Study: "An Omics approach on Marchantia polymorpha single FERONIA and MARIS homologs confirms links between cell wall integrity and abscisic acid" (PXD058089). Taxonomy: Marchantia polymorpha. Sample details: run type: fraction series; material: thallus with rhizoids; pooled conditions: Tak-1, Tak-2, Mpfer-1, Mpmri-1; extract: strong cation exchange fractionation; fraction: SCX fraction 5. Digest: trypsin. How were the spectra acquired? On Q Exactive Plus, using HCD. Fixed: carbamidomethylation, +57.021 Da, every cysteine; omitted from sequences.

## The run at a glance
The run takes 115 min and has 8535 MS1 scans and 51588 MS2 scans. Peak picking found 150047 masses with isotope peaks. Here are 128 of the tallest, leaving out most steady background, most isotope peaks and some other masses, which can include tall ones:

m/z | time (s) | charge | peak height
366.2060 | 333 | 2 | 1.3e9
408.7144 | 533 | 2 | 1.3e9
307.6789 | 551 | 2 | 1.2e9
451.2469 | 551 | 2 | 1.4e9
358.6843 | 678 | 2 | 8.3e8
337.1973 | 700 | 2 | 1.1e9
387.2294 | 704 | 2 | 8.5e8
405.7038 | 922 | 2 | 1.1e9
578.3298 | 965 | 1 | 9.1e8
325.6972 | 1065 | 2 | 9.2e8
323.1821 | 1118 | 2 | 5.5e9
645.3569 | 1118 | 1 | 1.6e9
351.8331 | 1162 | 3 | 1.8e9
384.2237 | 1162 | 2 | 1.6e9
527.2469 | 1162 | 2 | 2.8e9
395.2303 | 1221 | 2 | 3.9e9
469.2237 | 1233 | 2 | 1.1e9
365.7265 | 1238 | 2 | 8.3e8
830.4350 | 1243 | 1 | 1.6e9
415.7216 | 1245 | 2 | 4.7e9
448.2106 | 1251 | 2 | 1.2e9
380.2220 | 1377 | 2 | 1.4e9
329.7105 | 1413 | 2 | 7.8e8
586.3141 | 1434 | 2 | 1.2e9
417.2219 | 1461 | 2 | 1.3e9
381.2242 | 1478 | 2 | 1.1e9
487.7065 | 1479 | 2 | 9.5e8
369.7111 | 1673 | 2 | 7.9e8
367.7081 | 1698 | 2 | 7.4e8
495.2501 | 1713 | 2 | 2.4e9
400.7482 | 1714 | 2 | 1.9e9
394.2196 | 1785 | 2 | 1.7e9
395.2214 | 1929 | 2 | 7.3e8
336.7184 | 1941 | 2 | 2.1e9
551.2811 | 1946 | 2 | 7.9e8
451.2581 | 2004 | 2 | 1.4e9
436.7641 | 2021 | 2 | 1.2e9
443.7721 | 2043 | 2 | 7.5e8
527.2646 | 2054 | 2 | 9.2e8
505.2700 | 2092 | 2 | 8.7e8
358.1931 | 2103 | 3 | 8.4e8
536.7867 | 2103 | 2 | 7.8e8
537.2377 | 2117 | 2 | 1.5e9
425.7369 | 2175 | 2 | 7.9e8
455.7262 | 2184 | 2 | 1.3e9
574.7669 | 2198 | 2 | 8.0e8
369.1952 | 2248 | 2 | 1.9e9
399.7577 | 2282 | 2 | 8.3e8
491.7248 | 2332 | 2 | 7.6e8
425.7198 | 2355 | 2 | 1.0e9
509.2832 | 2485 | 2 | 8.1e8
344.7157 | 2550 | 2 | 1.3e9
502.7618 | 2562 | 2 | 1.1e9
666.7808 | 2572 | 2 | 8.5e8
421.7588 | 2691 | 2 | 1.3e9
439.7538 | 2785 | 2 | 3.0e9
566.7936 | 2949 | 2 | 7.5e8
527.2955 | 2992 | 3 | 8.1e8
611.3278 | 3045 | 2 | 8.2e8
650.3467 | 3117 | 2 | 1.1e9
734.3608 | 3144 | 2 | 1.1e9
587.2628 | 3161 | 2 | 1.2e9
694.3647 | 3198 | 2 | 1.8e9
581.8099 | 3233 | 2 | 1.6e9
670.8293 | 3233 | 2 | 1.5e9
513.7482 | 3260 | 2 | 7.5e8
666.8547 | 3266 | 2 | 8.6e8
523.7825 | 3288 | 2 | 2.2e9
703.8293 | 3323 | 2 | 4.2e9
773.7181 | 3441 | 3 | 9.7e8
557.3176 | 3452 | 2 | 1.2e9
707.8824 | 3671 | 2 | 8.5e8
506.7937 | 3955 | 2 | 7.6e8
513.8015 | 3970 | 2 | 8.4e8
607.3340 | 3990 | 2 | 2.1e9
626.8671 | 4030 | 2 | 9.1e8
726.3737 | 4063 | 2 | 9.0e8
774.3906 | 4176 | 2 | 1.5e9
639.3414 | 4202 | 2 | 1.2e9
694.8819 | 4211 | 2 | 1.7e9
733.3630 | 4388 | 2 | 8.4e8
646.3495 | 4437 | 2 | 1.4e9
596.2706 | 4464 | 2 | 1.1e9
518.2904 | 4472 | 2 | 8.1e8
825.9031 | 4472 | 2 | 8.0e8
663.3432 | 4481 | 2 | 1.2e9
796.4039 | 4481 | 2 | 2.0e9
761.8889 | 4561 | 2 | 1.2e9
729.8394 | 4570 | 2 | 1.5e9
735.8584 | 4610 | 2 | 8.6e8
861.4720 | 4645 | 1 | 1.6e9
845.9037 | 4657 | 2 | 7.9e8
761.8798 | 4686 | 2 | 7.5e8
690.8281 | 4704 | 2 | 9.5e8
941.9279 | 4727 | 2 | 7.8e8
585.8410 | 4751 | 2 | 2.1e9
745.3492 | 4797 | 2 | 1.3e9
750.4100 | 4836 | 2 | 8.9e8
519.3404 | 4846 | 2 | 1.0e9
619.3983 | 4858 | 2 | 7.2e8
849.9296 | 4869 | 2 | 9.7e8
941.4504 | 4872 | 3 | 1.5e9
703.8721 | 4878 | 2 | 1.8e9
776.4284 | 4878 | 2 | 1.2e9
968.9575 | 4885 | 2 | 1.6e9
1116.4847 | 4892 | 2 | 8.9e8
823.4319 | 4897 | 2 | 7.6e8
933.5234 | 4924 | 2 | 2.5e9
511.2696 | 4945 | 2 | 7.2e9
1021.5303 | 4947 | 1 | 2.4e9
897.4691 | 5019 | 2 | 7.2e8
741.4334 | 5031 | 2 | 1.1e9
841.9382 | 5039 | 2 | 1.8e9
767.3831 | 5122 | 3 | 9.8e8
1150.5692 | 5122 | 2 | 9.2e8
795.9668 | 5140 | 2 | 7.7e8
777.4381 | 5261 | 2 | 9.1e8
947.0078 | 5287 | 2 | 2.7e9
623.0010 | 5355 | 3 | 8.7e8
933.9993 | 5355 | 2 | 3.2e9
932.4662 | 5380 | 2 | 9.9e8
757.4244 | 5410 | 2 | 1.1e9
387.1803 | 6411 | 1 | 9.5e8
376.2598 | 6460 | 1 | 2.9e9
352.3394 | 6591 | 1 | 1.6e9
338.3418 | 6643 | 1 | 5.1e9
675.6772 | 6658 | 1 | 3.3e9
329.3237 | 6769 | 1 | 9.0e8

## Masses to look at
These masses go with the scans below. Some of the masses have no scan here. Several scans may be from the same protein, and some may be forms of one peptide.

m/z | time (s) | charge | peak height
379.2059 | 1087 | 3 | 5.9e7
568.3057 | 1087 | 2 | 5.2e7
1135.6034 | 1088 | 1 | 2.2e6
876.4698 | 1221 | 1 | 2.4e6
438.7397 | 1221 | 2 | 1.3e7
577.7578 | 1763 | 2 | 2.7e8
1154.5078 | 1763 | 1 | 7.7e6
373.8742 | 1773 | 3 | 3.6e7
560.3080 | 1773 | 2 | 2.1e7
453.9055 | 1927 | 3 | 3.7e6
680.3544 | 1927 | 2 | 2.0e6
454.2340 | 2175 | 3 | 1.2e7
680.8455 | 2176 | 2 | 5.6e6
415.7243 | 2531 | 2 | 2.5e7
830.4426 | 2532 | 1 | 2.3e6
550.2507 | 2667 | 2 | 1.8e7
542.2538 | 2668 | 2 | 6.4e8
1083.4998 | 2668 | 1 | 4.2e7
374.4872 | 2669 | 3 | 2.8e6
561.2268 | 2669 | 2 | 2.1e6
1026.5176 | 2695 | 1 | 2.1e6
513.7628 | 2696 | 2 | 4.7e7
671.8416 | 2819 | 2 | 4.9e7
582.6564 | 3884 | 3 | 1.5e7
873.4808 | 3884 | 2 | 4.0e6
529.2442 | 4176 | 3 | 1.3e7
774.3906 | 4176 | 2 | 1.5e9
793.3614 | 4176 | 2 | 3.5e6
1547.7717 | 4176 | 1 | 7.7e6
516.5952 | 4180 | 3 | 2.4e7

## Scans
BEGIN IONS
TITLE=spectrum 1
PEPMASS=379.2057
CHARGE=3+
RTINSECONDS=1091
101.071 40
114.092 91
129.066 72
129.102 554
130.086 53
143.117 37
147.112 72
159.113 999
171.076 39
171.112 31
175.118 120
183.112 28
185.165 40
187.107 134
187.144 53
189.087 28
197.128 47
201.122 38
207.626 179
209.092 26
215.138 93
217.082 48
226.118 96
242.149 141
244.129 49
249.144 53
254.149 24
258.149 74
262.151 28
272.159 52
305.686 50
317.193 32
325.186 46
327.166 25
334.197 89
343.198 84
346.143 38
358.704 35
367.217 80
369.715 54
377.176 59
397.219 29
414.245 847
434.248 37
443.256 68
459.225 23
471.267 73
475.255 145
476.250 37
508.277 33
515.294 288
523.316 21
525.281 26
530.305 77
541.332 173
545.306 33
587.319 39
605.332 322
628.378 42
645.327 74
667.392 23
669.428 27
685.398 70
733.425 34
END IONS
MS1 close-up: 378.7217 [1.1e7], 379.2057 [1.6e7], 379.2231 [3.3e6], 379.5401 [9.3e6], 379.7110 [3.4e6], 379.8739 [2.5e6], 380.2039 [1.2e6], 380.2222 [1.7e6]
Best match: SVTDKPTM(ox)IK
Est. probability: 0.99
Source protein: transketolase (AXG93_3340s1130, A0A176VV86)
Assigned peaks: 129.102: y1-H2O, 130.086: y1-NH3, 147.112: y1, 159.113: a2, 187.107: b2, 346.143: internal-PTM(ox), 358.704: y6-NH3++, 367.217: y6++, 443.256: y8-CH4SO++, 459.225: internal-PTM(ox)I, 475.255: y8++, 508.277: y4, 541.332: y5-CH4SO, 587.319: y5-H2O, 605.332: y5, 669.428: y6-CH4SO, 733.425: y6

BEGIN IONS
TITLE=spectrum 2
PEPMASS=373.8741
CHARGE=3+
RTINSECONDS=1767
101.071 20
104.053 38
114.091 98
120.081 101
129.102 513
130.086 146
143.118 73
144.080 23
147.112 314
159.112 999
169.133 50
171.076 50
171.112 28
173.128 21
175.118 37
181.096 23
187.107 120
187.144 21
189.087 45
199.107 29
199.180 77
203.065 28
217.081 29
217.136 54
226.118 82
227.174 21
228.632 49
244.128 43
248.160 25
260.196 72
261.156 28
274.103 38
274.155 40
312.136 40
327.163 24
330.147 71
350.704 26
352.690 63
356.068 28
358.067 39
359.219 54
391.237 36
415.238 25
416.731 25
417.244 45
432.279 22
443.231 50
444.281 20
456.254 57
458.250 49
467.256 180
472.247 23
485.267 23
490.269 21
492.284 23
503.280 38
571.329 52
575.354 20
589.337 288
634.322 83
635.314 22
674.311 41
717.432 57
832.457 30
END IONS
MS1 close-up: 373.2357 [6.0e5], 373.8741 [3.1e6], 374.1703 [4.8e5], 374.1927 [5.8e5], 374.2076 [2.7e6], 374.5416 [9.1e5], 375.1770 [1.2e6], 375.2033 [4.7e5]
Against scan 1, the neutral mass is about 15.99 Da lighter. The peaks in common include scan 1's b2 and y1. Shifted by that mass, divided by the ion's charge: scan 1's y4 to 492.284, y5 to 589.337, y6 to 717.432, y6++ to 359.219, y8++ to 467.256.
Best match: SVTDKPTMIK
Est. probability: 0.99
Source protein: transketolase (AXG93_3340s1130, A0A176VV86)
Assigned peaks: 104.053: Imm-M, 129.102: y1-H2O, 130.086: y1-NH3, 147.112: y1, 159.112: a2, 171.112: internal-PT-CO, 181.096: internal-PT-H2O, 187.107: b2, 189.087: internal-TD-CO, 199.107: internal-PT, 217.081: internal-TD, 244.128: internal-DK, 260.196: y2, 312.136: internal-PTM-H2O, 330.147: internal-PTM, 350.704: y6-NH3++, 359.219: y6++, 391.237: y3, 416.731: y7++, 443.231: internal-PTMI, 458.250: y8-H2O++, 467.256: y8++, 492.284: y4, 571.329: y5-H2O, 589.337: y5, 717.432: y6, 832.457: y7

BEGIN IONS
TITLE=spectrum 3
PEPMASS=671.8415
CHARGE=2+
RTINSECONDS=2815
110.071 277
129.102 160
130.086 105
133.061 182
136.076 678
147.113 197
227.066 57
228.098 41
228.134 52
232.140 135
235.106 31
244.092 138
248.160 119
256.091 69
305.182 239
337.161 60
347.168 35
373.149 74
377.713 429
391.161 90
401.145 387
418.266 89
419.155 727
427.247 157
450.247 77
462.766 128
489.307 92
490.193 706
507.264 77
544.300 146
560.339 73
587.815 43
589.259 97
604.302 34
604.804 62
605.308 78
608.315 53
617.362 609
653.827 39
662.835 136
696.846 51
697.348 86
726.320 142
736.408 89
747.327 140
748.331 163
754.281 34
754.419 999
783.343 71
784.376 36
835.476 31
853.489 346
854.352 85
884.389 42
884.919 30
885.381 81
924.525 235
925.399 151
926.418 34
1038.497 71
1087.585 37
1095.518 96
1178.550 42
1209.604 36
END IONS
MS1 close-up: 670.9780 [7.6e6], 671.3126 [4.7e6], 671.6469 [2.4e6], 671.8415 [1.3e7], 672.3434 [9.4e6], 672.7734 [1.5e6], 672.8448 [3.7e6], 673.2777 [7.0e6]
Best match: AN(-nh3)SYAVHGAALGTK
Est. probability: 0.75
Not ruled out: something else [0.25]
Source protein: transketolase (AXG93_3340s1130, A0A176VV86), if the peptide is right
Assigned peaks: 110.071: Imm-H, 129.102: y1-H2O, 130.086: y1-NH3, 136.076: Imm-Y, 147.113: y1, 228.098: a3, 235.106: internal-YA, 248.160: y2, 256.091: b3, 305.182: y3, 337.161: internal-HGAA, 377.713: y8++, 391.161: a4, 401.145: b4-H2O, 418.266: y4, 419.155: b4, 427.247: y9++, 462.766: y10++, 489.307: y5, 490.193: b5, 544.300: y11++, 560.339: y6, 587.815: y12++, 589.259: b6, 617.362: y7, 662.835: precursor-H2O++, 726.320: b7, 736.408: y8-H2O, 754.419: y8, 783.343: b8, 835.476: y9-H2O, 853.489: y9, 924.525: y10, 1038.497: b11, 1087.585: y11, 1095.518: b12, 1178.550: b13-H2O

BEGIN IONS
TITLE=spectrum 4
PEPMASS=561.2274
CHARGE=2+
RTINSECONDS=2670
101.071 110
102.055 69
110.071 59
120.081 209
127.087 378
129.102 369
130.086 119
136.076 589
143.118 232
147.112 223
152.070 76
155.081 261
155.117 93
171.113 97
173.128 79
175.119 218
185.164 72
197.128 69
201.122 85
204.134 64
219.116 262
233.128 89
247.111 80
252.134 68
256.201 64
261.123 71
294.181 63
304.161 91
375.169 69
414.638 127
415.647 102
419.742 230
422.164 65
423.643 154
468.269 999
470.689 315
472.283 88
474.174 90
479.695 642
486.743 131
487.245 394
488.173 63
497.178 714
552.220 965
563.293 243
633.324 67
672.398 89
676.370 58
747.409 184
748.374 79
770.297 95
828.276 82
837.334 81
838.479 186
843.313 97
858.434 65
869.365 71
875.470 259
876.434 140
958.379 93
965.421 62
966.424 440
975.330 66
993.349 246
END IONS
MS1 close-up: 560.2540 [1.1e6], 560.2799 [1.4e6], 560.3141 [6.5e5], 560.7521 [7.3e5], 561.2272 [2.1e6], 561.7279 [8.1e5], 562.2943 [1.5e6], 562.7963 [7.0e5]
Best match: YPEEAAEFK + a calcium ion in place of two protons (+37.947 Da) (site open)
Est. probability: 0.90
Source protein: transketolase (AXG93_3340s1130, A0A176VV86)
Assigned peaks: 102.055: Imm-E, 120.081: Imm-F, 129.102: y1-H2O, 130.086: y1-NH3, 136.076: Imm-Y, 147.112: y1, 233.128: a2, 261.123: b2, 294.181: y2, 422.164: y7-H2O++, 470.689: y8-H2O++, 479.695: y8++, 552.220: precursor-H2O++, 828.276: b7, 843.313: y7-H2O, 958.379: y8, 975.330: b8

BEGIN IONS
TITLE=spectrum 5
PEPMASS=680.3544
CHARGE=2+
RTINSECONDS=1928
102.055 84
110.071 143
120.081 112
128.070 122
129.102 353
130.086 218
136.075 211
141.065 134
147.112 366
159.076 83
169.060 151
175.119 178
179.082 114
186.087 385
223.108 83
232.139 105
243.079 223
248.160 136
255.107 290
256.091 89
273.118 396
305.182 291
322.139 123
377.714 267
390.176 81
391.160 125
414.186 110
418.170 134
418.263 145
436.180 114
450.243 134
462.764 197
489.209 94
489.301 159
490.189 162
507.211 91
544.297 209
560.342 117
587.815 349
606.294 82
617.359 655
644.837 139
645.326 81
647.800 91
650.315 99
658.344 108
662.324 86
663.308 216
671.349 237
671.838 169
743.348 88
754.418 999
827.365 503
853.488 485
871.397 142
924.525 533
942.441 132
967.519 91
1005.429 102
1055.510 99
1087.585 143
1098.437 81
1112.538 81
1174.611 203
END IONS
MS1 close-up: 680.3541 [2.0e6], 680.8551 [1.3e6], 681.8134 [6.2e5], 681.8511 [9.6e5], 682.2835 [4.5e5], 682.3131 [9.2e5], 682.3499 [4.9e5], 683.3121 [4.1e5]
Best match: ANSYAVHGAALGTK
Est. probability: 0.99
Source protein: transketolase (AXG93_3340s1130, A0A176VV86)
Assigned peaks: 110.071: Imm-H, 129.102: y1-H2O, 130.086: y1-NH3, 136.075: Imm-Y, 141.065: internal-GT-H2O, 147.112: y1, 159.076: internal-GT, 169.060: b2-NH3, 186.087: b2, 248.160: y2, 255.107: b3-H2O, 256.091: b3-NH3, 273.118: b3, 305.182: y3, 322.139: internal-SYA, 377.714: y8++, 418.170: b4-H2O, 418.263: y4, 436.180: b4, 462.764: y10++, 489.209: b5-H2O, 489.301: y5, 490.189: b5-NH3, 544.297: y11++, 560.342: y6, 587.815: y12++, 606.294: b6, 617.359: y7, 644.837: y13++, 671.349: precursor-H2O++, 671.838: precursor-NH3++, 743.348: b7, 754.418: y8, 853.488: y9, 871.397: b9, 924.525: y10, 942.441: b10, 1055.510: b11, 1087.585: y11, 1112.538: b12, 1174.611: y12

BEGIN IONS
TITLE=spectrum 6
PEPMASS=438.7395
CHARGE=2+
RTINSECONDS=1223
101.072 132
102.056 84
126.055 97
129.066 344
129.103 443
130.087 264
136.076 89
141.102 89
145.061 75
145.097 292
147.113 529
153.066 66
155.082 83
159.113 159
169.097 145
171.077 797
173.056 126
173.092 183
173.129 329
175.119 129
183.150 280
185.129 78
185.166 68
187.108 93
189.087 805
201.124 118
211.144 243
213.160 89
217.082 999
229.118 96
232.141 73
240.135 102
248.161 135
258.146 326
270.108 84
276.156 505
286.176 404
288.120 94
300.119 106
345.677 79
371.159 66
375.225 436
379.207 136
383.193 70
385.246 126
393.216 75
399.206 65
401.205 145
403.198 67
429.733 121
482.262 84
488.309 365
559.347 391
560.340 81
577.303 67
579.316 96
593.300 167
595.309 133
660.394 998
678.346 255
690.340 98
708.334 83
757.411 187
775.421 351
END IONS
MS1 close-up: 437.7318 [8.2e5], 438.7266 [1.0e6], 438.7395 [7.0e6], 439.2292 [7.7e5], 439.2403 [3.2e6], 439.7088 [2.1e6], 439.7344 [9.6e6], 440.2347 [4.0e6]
Best match: TDTALVEK
Est. probability: 0.99
Source protein: transketolase (AXG93_3340s1130, A0A176VV86)
Assigned peaks: 102.056: Imm-E, 129.103: y1-H2O, 130.087: y1-NH3, 145.097: internal-TA-CO, 147.113: y1, 155.082: internal-TA-H2O, 173.092: internal-TA, 185.129: internal-AL, 185.166: internal-LV-CO, 189.087: a2, 201.124: internal-VE-CO, 213.160: internal-LV, 217.082: b2, 229.118: internal-VE, 258.146: y2-H2O, 270.108: internal-DTA-H2O, 276.156: y2, 286.176: internal-TAL, 288.120: internal-DTA, 300.119: b3-H2O, 371.159: b4-H2O, 375.225: y3, 379.207: y7-H2O++, 385.246: internal-TALV, 401.205: internal-DTAL, 429.733: precursor-H2O++, 488.309: y4, 559.347: y5, 660.394: y6, 757.411: y7-H2O, 775.421: y7

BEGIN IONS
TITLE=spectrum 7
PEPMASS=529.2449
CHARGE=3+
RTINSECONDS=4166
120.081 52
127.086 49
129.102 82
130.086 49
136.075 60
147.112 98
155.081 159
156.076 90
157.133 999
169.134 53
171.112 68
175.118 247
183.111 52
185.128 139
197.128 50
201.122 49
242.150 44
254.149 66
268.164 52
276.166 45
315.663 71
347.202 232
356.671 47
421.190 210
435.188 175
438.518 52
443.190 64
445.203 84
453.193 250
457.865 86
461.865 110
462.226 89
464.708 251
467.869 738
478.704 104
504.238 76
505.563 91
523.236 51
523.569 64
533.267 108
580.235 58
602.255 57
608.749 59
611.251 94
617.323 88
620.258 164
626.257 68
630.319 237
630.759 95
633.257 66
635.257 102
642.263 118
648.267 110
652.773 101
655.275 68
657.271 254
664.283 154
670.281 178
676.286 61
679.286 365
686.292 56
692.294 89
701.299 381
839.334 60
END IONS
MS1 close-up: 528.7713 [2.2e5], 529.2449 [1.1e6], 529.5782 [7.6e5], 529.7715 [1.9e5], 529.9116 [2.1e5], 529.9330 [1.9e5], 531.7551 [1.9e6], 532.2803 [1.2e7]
Best match: ALPTFTAESPADATR + a calcium ion in place of two protons (+37.947 Da) (site open)
Est. probability: 0.90
Source protein: transketolase (AXG93_3340s1130, A0A176VV86)
Assigned peaks: 120.081: Imm-F, 157.133: a2, 175.118: y1, 185.128: b2, 276.166: y2, 315.663: y6++, 347.202: y3, 445.203: y4-NH3, 462.226: y4, 467.869: y13+++, 505.563: y14+++, 523.236: precursor-H2O+++, 523.569: precursor-NH3+++, 533.267: y5, 602.255: y11++, 630.319: y6, 652.773: y12++, 692.294: y13-H2O++, 701.299: y13++

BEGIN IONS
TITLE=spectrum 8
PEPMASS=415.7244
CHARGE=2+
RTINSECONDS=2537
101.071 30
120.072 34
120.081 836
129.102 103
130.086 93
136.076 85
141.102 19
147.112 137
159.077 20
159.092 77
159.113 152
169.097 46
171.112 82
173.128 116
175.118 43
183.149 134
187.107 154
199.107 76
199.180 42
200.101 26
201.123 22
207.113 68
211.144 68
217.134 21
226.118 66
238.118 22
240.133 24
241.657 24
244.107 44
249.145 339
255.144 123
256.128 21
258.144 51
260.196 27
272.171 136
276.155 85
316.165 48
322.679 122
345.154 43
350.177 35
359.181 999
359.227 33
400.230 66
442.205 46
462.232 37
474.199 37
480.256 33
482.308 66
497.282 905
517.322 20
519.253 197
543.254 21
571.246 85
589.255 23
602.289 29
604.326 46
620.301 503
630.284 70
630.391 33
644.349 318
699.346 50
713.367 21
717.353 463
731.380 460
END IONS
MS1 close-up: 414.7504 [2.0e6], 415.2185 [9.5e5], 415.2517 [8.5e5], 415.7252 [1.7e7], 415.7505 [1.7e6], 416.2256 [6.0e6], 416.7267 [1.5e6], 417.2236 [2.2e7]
Best match: LPTGWEK
Est. probability: 0.99
Source protein: transketolase (AXG93_3340s1130, A0A176VV86)
Assigned peaks: 129.102: y1-H2O, 130.086: y1-NH3, 147.112: y1, 159.092: Imm-W, 183.149: a2, 211.144: b2, 238.118: internal-PTG-H2O, 256.128: internal-PTG, 258.144: y2-H2O, 276.155: y2, 345.154: internal-TGW, 350.177: y6-H2O++, 359.181: y6++, 442.205: internal-PTGW, 462.232: y3, 474.199: internal-TGWE, 519.253: y4, 571.246: internal-PTGWE, 602.289: y5-H2O, 620.301: y5, 699.346: y6-H2O, 717.353: y6

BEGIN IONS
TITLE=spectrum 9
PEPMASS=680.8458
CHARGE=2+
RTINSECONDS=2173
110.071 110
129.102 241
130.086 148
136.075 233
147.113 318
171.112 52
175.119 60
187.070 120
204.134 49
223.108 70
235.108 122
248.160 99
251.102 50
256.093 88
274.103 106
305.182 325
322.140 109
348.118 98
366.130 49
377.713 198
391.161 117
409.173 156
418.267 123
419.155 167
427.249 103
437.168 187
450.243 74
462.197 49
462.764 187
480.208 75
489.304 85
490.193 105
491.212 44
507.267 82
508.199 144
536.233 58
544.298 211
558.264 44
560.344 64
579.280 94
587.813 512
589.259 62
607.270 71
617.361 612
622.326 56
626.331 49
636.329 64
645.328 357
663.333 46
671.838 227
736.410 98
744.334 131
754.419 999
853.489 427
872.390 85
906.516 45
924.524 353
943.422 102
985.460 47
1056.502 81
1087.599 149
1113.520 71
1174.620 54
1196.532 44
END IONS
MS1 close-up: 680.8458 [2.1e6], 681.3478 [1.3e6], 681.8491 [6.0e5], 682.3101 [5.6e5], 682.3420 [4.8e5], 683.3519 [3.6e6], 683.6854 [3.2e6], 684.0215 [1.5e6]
Compared with scan 5, the neutral mass is about 0.98 Da heavier. The peaks in common include that scan's y8++, y9, y10, y10++, y11, y11++, y12 and y12++. Shifted by that mass: scan 5's b2 to 187.070, b3 to 274.103, b4 to 437.168, b6 to 607.270, b7 to 744.334.
Best match: AN(deam)SYAVHGAALGTK
Est. probability: 0.99
Source protein: transketolase (AXG93_3340s1130, A0A176VV86)
Assigned peaks: 110.071: Imm-H, 129.102: y1-H2O, 130.086: y1-NH3, 136.075: Imm-Y, 147.113: y1, 171.112: internal-AV, 187.070: b2, 223.108: internal-SY-CO, 235.108: internal-YA, 248.160: y2, 251.102: internal-SY, 256.093: b3-H2O, 274.103: b3, 305.182: y3, 322.140: internal-SYA, 348.118: internal-N(deam)SY-H2O, 366.130: internal-N(deam)SY, 377.713: y8++, 409.173: a4, 418.267: y4, 419.155: b4-H2O, 427.249: y9++, 437.168: b4, 462.764: y10++, 480.208: a5, 489.304: y5, 490.193: b5-H2O, 508.199: b5, 544.298: y11++, 560.344: y6, 579.280: a6, 587.813: y12++, 589.259: b6-H2O, 607.270: b6, 617.361: y7, 636.329: y13-H2O++, 645.328: y13++, 671.838: precursor-H2O++, 736.410: y8-H2O, 744.334: b7, 754.419: y8, 853.489: y9, 872.390: b9, 906.516: y10-H2O, 924.524: y10, 943.422: b10, 1056.502: b11, 1087.599: y11, 1113.520: b12, 1174.620: y12

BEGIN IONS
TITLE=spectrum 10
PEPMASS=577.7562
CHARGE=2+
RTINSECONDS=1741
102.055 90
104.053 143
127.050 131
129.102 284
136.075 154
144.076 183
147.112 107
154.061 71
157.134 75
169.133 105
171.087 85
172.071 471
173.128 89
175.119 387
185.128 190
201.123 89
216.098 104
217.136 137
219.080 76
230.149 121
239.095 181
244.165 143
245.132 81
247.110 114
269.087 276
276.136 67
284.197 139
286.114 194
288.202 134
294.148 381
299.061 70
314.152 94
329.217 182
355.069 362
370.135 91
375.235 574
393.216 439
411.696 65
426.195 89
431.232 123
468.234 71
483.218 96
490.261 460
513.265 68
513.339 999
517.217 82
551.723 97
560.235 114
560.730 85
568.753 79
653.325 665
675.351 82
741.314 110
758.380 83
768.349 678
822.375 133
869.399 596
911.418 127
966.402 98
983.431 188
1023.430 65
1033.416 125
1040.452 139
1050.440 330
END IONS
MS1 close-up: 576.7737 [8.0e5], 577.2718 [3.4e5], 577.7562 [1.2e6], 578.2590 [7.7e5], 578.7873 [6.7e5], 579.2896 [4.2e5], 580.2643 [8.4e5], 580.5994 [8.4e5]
Best match: NGNTDYDSIR
Est. probability: 0.99
Source protein: transketolase (AXG93_3340s1130, A0A176VV86)
Assigned peaks: 136.075: Imm-Y, 144.076: a2, 154.061: b2-H2O, 172.071: b2, 173.128: internal-SI-CO, 175.119: y1, 201.123: internal-SI, 216.098: internal-NT, 269.087: b3-NH3, 286.114: b3, 288.202: y2, 370.135: b4-NH3, 375.235: y3, 426.195: y7-H2O++, 483.218: y8-H2O++, 490.261: y4, 568.753: precursor-H2O++, 653.325: y5, 768.349: y6, 869.399: y7, 1023.430: y9-NH3

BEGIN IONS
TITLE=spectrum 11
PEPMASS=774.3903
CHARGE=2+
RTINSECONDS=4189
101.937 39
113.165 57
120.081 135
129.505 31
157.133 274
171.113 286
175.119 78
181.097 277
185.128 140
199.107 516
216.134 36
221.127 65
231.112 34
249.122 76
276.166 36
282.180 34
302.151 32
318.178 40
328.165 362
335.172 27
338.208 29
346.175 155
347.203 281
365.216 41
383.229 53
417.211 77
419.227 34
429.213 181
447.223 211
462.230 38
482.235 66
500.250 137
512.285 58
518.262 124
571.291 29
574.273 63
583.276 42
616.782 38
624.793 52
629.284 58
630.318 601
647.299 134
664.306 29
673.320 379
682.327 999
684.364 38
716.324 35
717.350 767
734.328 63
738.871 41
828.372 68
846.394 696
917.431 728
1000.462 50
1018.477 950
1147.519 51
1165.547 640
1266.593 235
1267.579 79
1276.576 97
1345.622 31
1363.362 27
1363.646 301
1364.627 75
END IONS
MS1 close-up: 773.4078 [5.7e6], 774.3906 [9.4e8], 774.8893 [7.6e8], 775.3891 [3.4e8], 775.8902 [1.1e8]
Relative to scan 7, the neutral mass is about 37.95 Da lighter. The peaks in common include that scan's b2, y1, y2, y3, y4 and y6. Moved by the same mass, divided by the ion's charge: that scan's y11++ to 583.276, y13++ to 682.327.
Best match: ALPTFTAESPADATR
Est. probability: 0.99
Source protein: transketolase (AXG93_3340s1130, A0A176VV86)
Assigned peaks: 120.081: Imm-F, 157.133: a2, 171.113: internal-PT-CO, 175.119: y1, 181.097: internal-PT-H2O, 185.128: b2, 199.107: internal-PT, 221.127: internal-TF-CO, 231.112: internal-TF-H2O, 249.122: internal-TF, 276.166: y2, 282.180: b3, 328.165: internal-PTF-H2O, 346.175: internal-PTF, 347.203: y3, 365.216: b4-H2O, 383.229: b4, 447.223: internal-PTFT, 462.230: y4, 512.285: b5-H2O, 518.262: internal-PTFTA, 574.273: y11-H2O++, 583.276: y11++, 624.793: y12-H2O++, 630.318: y6, 647.299: internal-PTFTAE, 673.320: y13-H2O++, 682.327: y13++, 684.364: b7-H2O, 717.350: y7, 738.871: y14++, 846.394: y8, 917.431: y9, 1000.462: y10-H2O, 1018.477: y10, 1165.547: y11, 1266.593: y12, 1363.646: y13

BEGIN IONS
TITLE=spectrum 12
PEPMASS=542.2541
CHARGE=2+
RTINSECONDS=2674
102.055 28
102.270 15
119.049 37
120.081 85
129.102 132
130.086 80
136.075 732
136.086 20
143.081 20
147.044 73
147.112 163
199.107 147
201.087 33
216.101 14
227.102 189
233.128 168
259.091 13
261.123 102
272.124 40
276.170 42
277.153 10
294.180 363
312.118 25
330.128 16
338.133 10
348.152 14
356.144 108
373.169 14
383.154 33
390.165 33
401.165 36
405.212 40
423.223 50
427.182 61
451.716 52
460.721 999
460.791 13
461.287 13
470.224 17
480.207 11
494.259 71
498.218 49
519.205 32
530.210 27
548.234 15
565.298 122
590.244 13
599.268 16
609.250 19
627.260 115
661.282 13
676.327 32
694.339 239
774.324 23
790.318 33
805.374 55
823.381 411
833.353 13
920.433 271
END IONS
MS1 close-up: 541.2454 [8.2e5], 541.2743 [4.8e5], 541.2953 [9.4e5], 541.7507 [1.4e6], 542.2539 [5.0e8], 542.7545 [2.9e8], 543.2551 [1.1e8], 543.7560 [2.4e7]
Against scan 4, the neutral mass is about 37.95 Da lighter. The peaks in common include scan 4's b2, y1 and y2. Shifted by that mass, divided by the ion's charge: that scan's b7 to 790.318, y8 to 920.433, y8++ to 460.721.
Best match: YPEEAAEFK
Est. probability: 0.99
Source protein: transketolase (AXG93_3340s1130, A0A176VV86)
Assigned peaks: 102.055: Imm-E, 120.081: Imm-F, 129.102: y1-H2O, 130.086: y1-NH3, 136.075: Imm-Y, 143.081: internal-AA, 147.112: y1, 199.107: internal-PE-CO, 201.087: internal-EA, 227.102: internal-PE, 233.128: a2, 259.091: internal-EE, 261.123: b2, 272.124: internal-EAA, 276.170: y2-H2O, 277.153: y2-NH3, 294.180: y2, 312.118: internal-EEA-H2O, 330.128: internal-EEA, 338.133: internal-PEE-H2O, 348.152: internal-AEF, 356.144: internal-PEE, 390.165: b3, 401.165: internal-EEAA, 405.212: y3-H2O, 423.223: y3, 427.182: internal-PEEA, 451.716: y8-H2O++, 460.721: y8++, 494.259: y4, 498.218: internal-PEEAA, 519.205: b4, 565.298: y5, 590.244: b5, 627.260: internal-PEEAAE, 661.282: b6, 676.327: y6-H2O, 694.339: y6, 790.318: b7, 805.374: y7-H2O, 823.381: y7, 920.433: y8

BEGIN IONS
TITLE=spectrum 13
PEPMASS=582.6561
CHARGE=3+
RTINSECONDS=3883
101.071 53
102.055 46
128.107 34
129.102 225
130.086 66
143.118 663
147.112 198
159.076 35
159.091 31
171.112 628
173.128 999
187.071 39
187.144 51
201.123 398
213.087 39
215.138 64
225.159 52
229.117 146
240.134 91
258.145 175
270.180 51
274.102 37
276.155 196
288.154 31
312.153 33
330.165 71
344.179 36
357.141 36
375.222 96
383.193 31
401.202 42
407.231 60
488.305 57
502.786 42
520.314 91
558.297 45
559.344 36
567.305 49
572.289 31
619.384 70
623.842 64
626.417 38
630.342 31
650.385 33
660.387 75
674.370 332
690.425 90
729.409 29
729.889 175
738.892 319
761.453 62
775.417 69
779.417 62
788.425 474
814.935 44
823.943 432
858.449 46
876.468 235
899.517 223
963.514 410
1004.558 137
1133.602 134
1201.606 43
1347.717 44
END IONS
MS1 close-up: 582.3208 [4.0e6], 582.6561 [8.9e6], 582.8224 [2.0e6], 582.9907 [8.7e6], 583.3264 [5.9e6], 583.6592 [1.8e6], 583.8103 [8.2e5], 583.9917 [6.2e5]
Compared with scan 6, the neutral mass is about 869.48 Da heavier. Shared peaks include scan 6's y1, y2, y3, y4, y5, y6 and y7.
Best match: VAVETLEKTDTALVEK
Est. probability: 0.99
Source protein: transketolase (AXG93_3340s1130, A0A176VV86)
Assigned peaks: 102.055: Imm-E, 129.102: y1-H2O, 130.086: y1-NH3, 143.118: a2, 147.112: y1, 171.112: b2, 187.144: internal-TL-CO, 201.123: internal-VE-CO, 215.138: internal-TL, 229.117: internal-VE, 258.145: y2-H2O, 270.180: b3, 276.155: y2, 312.153: internal-VET-H2O, 330.165: internal-VET, 344.179: internal-ETL, 375.222: y3, 401.202: internal-AVET, 488.305: y4, 502.786: y9++, 558.297: y10-H2O++, 559.344: y5, 567.305: y10++, 623.842: y11++, 660.387: y6, 674.370: y12++, 729.889: y13-H2O++, 738.892: y13++, 775.417: y7, 779.417: y14-H2O++, 788.425: y14++, 814.935: y15-H2O++, 823.943: y15++, 858.449: y8-H2O, 876.468: y8, 1004.558: y9, 1133.602: y10

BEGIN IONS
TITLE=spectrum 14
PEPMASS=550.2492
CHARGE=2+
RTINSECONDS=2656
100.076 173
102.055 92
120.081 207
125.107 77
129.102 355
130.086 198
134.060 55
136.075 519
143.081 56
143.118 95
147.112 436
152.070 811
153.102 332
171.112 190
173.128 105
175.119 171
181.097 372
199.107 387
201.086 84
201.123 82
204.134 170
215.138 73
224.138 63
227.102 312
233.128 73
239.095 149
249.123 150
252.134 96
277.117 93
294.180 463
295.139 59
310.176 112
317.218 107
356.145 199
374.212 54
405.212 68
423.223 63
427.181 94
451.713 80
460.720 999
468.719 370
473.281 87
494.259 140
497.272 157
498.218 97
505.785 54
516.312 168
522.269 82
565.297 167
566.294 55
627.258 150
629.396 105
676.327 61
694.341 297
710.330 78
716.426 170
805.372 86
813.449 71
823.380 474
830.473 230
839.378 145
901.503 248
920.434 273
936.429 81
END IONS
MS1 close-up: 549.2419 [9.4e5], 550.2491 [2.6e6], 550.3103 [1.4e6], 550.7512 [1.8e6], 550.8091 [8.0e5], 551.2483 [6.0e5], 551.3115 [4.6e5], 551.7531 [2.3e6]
Relative to scan 12, this peptide measures about 15.99 Da heavier. Shared peaks include scan 12's y1, y2, y3, y4, y5, y6 and y7. Shifted by that mass, divided by the ion's charge: scan 12's b2 to 277.117, y8 to 936.429, y8++ to 468.719.
Best match: YP(ox)EEAAEFK
Est. probability: 0.70
Not ruled out: something else [0.30]
Source protein: transketolase (AXG93_3340s1130, A0A176VV86), if the peptide is right
Assigned peaks: 102.055: Imm-E, 120.081: Imm-F, 129.102: y1-H2O, 130.086: y1-NH3, 136.075: Imm-Y, 147.112: y1, 249.123: a2, 277.117: b2, 294.180: y2, 405.212: y3-H2O, 423.223: y3, 468.719: y8++, 494.259: y4, 565.297: y5, 676.327: y6-H2O, 694.341: y6, 805.372: y7-H2O, 823.380: y7, 936.429: y8

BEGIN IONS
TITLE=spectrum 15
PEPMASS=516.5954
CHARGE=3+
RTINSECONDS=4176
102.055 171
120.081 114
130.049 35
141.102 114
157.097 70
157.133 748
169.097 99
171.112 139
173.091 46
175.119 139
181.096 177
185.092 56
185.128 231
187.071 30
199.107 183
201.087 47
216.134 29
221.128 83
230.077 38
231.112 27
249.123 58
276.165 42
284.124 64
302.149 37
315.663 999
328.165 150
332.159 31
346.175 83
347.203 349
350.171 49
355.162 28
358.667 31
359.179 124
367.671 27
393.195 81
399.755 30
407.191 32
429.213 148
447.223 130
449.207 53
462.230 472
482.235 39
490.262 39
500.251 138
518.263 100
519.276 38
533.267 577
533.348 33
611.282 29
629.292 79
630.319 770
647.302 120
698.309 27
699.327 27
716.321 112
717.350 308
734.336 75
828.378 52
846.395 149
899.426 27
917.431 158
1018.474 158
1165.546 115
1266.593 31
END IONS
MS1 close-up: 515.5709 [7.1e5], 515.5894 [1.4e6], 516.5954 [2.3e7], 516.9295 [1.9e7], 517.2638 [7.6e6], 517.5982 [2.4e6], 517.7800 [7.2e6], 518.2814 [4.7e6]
The same neutral mass as scan 11, at another charge and at about the same time. The peaks in common include that scan's y4, y6, y7, y8, y9, y10, y11 and y12.
Best match: ALPTFTAESPADATR
Est. probability: 0.99
Source protein: transketolase (AXG93_3340s1130, A0A176VV86)
Assigned peaks: 102.055: Imm-E, 120.081: Imm-F, 141.102: internal-PA-CO, 157.097: internal-SP-CO, 157.133: a2, 169.097: internal-PA, 171.112: internal-PT-CO, 173.091: internal-TA, 175.119: y1, 181.096: internal-PT-H2O, 185.092: internal-SP, 185.128: b2, 187.071: internal-AD, 199.107: internal-PT, 201.087: internal-AE, 221.128: internal-TF-CO, 231.112: internal-TF-H2O, 249.123: internal-TF, 276.165: y2, 284.124: internal-PAD, 315.663: y6++, 328.165: internal-PTF-H2O, 346.175: internal-PTF, 347.203: y3, 350.171: y7-H2O++, 355.162: internal-PADA, 359.179: y7++, 447.223: internal-PTFT, 462.230: y4, 518.263: internal-PTFTA, 533.267: y5, 630.319: y6, 647.302: internal-PTFTAE, 717.350: y7, 828.378: y8-H2O, 846.395: y8, 899.426: y9-H2O, 917.431: y9, 1018.474: y10, 1165.546: y11, 1266.593: y12

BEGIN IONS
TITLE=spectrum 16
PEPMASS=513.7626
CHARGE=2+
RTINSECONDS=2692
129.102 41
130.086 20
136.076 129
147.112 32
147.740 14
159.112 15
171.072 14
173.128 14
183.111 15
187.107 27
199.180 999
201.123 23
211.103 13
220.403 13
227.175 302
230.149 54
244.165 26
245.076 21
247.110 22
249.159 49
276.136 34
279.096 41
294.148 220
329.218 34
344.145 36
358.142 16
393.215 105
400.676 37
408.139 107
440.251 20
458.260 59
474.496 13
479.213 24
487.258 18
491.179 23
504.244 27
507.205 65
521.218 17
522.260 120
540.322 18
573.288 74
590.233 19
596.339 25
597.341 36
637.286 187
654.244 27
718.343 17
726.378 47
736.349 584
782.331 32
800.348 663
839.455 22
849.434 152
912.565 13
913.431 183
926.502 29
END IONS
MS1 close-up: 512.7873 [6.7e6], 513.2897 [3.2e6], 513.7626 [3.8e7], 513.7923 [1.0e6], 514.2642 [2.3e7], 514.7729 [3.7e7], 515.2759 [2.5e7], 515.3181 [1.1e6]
Best match: ILYDEVM(ox)K
Est. probability: 0.99
Source protein: transketolase (AXG93_3340s1130, A0A176VV86)
Assigned peaks: 129.102: y1-H2O, 130.086: y1-NH3, 136.076: Imm-Y, 147.112: y1, 199.180: a2, 227.175: b2, 230.149: y2-CH4SO, 245.076: internal-DE, 247.110: internal-VM(ox), 276.136: y2-H2O, 279.096: internal-YD, 294.148: y2, 329.218: y3-CH4SO, 344.145: internal-DEV, 393.215: y3, 400.676: y6++, 408.139: internal-YDE, 458.260: y4-CH4SO, 487.258: b4-H2O, 491.179: internal-DEVM(ox), 504.244: y4-H2O, 507.205: internal-YDEV, 522.260: y4, 573.288: y5-CH4SO, 637.286: y5, 736.349: y6-CH4SO, 782.331: y6-H2O, 800.348: y6, 849.434: y7-CH4SO, 913.431: y7

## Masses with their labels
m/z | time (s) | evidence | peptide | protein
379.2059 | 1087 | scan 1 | SVTDKPTM(ox)IK | transketolase (A0A176VV86)
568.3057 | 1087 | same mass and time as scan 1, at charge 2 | SVTDKPTM(ox)IK | transketolase (A0A176VV86)
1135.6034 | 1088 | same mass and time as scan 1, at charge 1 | SVTDKPTM(ox)IK | transketolase (A0A176VV86)
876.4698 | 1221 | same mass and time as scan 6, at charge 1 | TDTALVEK | transketolase (A0A176VV86)
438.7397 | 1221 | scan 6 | TDTALVEK | transketolase (A0A176VV86)
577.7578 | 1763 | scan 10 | NGNTDYDSIR | transketolase (A0A176VV86)
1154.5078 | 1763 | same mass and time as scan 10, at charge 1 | NGNTDYDSIR | transketolase (A0A176VV86)
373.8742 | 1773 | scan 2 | SVTDKPTMIK | transketolase (A0A176VV86)
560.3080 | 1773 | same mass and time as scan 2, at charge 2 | SVTDKPTMIK | transketolase (A0A176VV86)
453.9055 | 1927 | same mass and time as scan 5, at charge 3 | ANSYAVHGAALGTK | transketolase (A0A176VV86)
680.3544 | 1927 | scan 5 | ANSYAVHGAALGTK | transketolase (A0A176VV86)
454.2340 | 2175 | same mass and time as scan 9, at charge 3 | AN(deam)SYAVHGAALGTK | transketolase (A0A176VV86)
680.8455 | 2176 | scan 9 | AN(deam)SYAVHGAALGTK | transketolase (A0A176VV86)
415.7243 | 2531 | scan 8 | LPTGWEK | transketolase (A0A176VV86)
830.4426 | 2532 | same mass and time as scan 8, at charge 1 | LPTGWEK | transketolase (A0A176VV86)
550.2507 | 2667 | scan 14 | YP(ox)EEAAEFK (uncertain) | transketolase (A0A176VV86), if the peptide is right
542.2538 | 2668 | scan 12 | YPEEAAEFK | transketolase (A0A176VV86)
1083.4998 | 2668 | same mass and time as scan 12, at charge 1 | YPEEAAEFK | transketolase (A0A176VV86)
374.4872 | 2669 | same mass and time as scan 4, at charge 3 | YPEEAAEFK plus a calcium ion in place of two protons (+37.947 Da), site not determined | transketolase (A0A176VV86)
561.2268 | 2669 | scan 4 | YPEEAAEFK and a calcium ion in place of two protons (+37.947 Da), position not fixed by the fragments | transketolase (A0A176VV86)
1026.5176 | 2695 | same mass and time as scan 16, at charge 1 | ILYDEVM(ox)K | transketolase (A0A176VV86)
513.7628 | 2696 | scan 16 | ILYDEVM(ox)K | transketolase (A0A176VV86)
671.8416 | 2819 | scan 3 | AN(-nh3)SYAVHGAALGTK (uncertain) | transketolase (A0A176VV86), if the peptide is right
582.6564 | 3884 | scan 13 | VAVETLEKTDTALVEK | transketolase (A0A176VV86)
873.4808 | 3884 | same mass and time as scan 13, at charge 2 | VAVETLEKTDTALVEK | transketolase (A0A176VV86)
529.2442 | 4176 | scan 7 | ALPTFTAESPADATR with a calcium ion in place of two protons (+37.947 Da); the site is not settled | transketolase (A0A176VV86)
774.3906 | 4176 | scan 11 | ALPTFTAESPADATR | transketolase (A0A176VV86)
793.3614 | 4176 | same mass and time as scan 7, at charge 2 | ALPTFTAESPADATR plus a calcium ion in place of two protons (+37.947 Da), site not determined | transketolase (A0A176VV86)
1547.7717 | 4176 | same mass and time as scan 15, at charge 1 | ALPTFTAESPADATR | transketolase (A0A176VV86)
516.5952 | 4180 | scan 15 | ALPTFTAESPADATR | transketolase (A0A176VV86)

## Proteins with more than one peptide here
- Scans 1, 2, 4, 5, 6, 7, 8, 9, 10, 11, 12, 13, 15 and 16: 9 peptides of transketolase (AXG93_3340s1130, A0A176VV86). These scans cover residues 204-219, 252-259, 431-440, 448-457, 470-483, 534-542 and 549-570 of its 877 residues. Scans 3 and 14 may belong here too.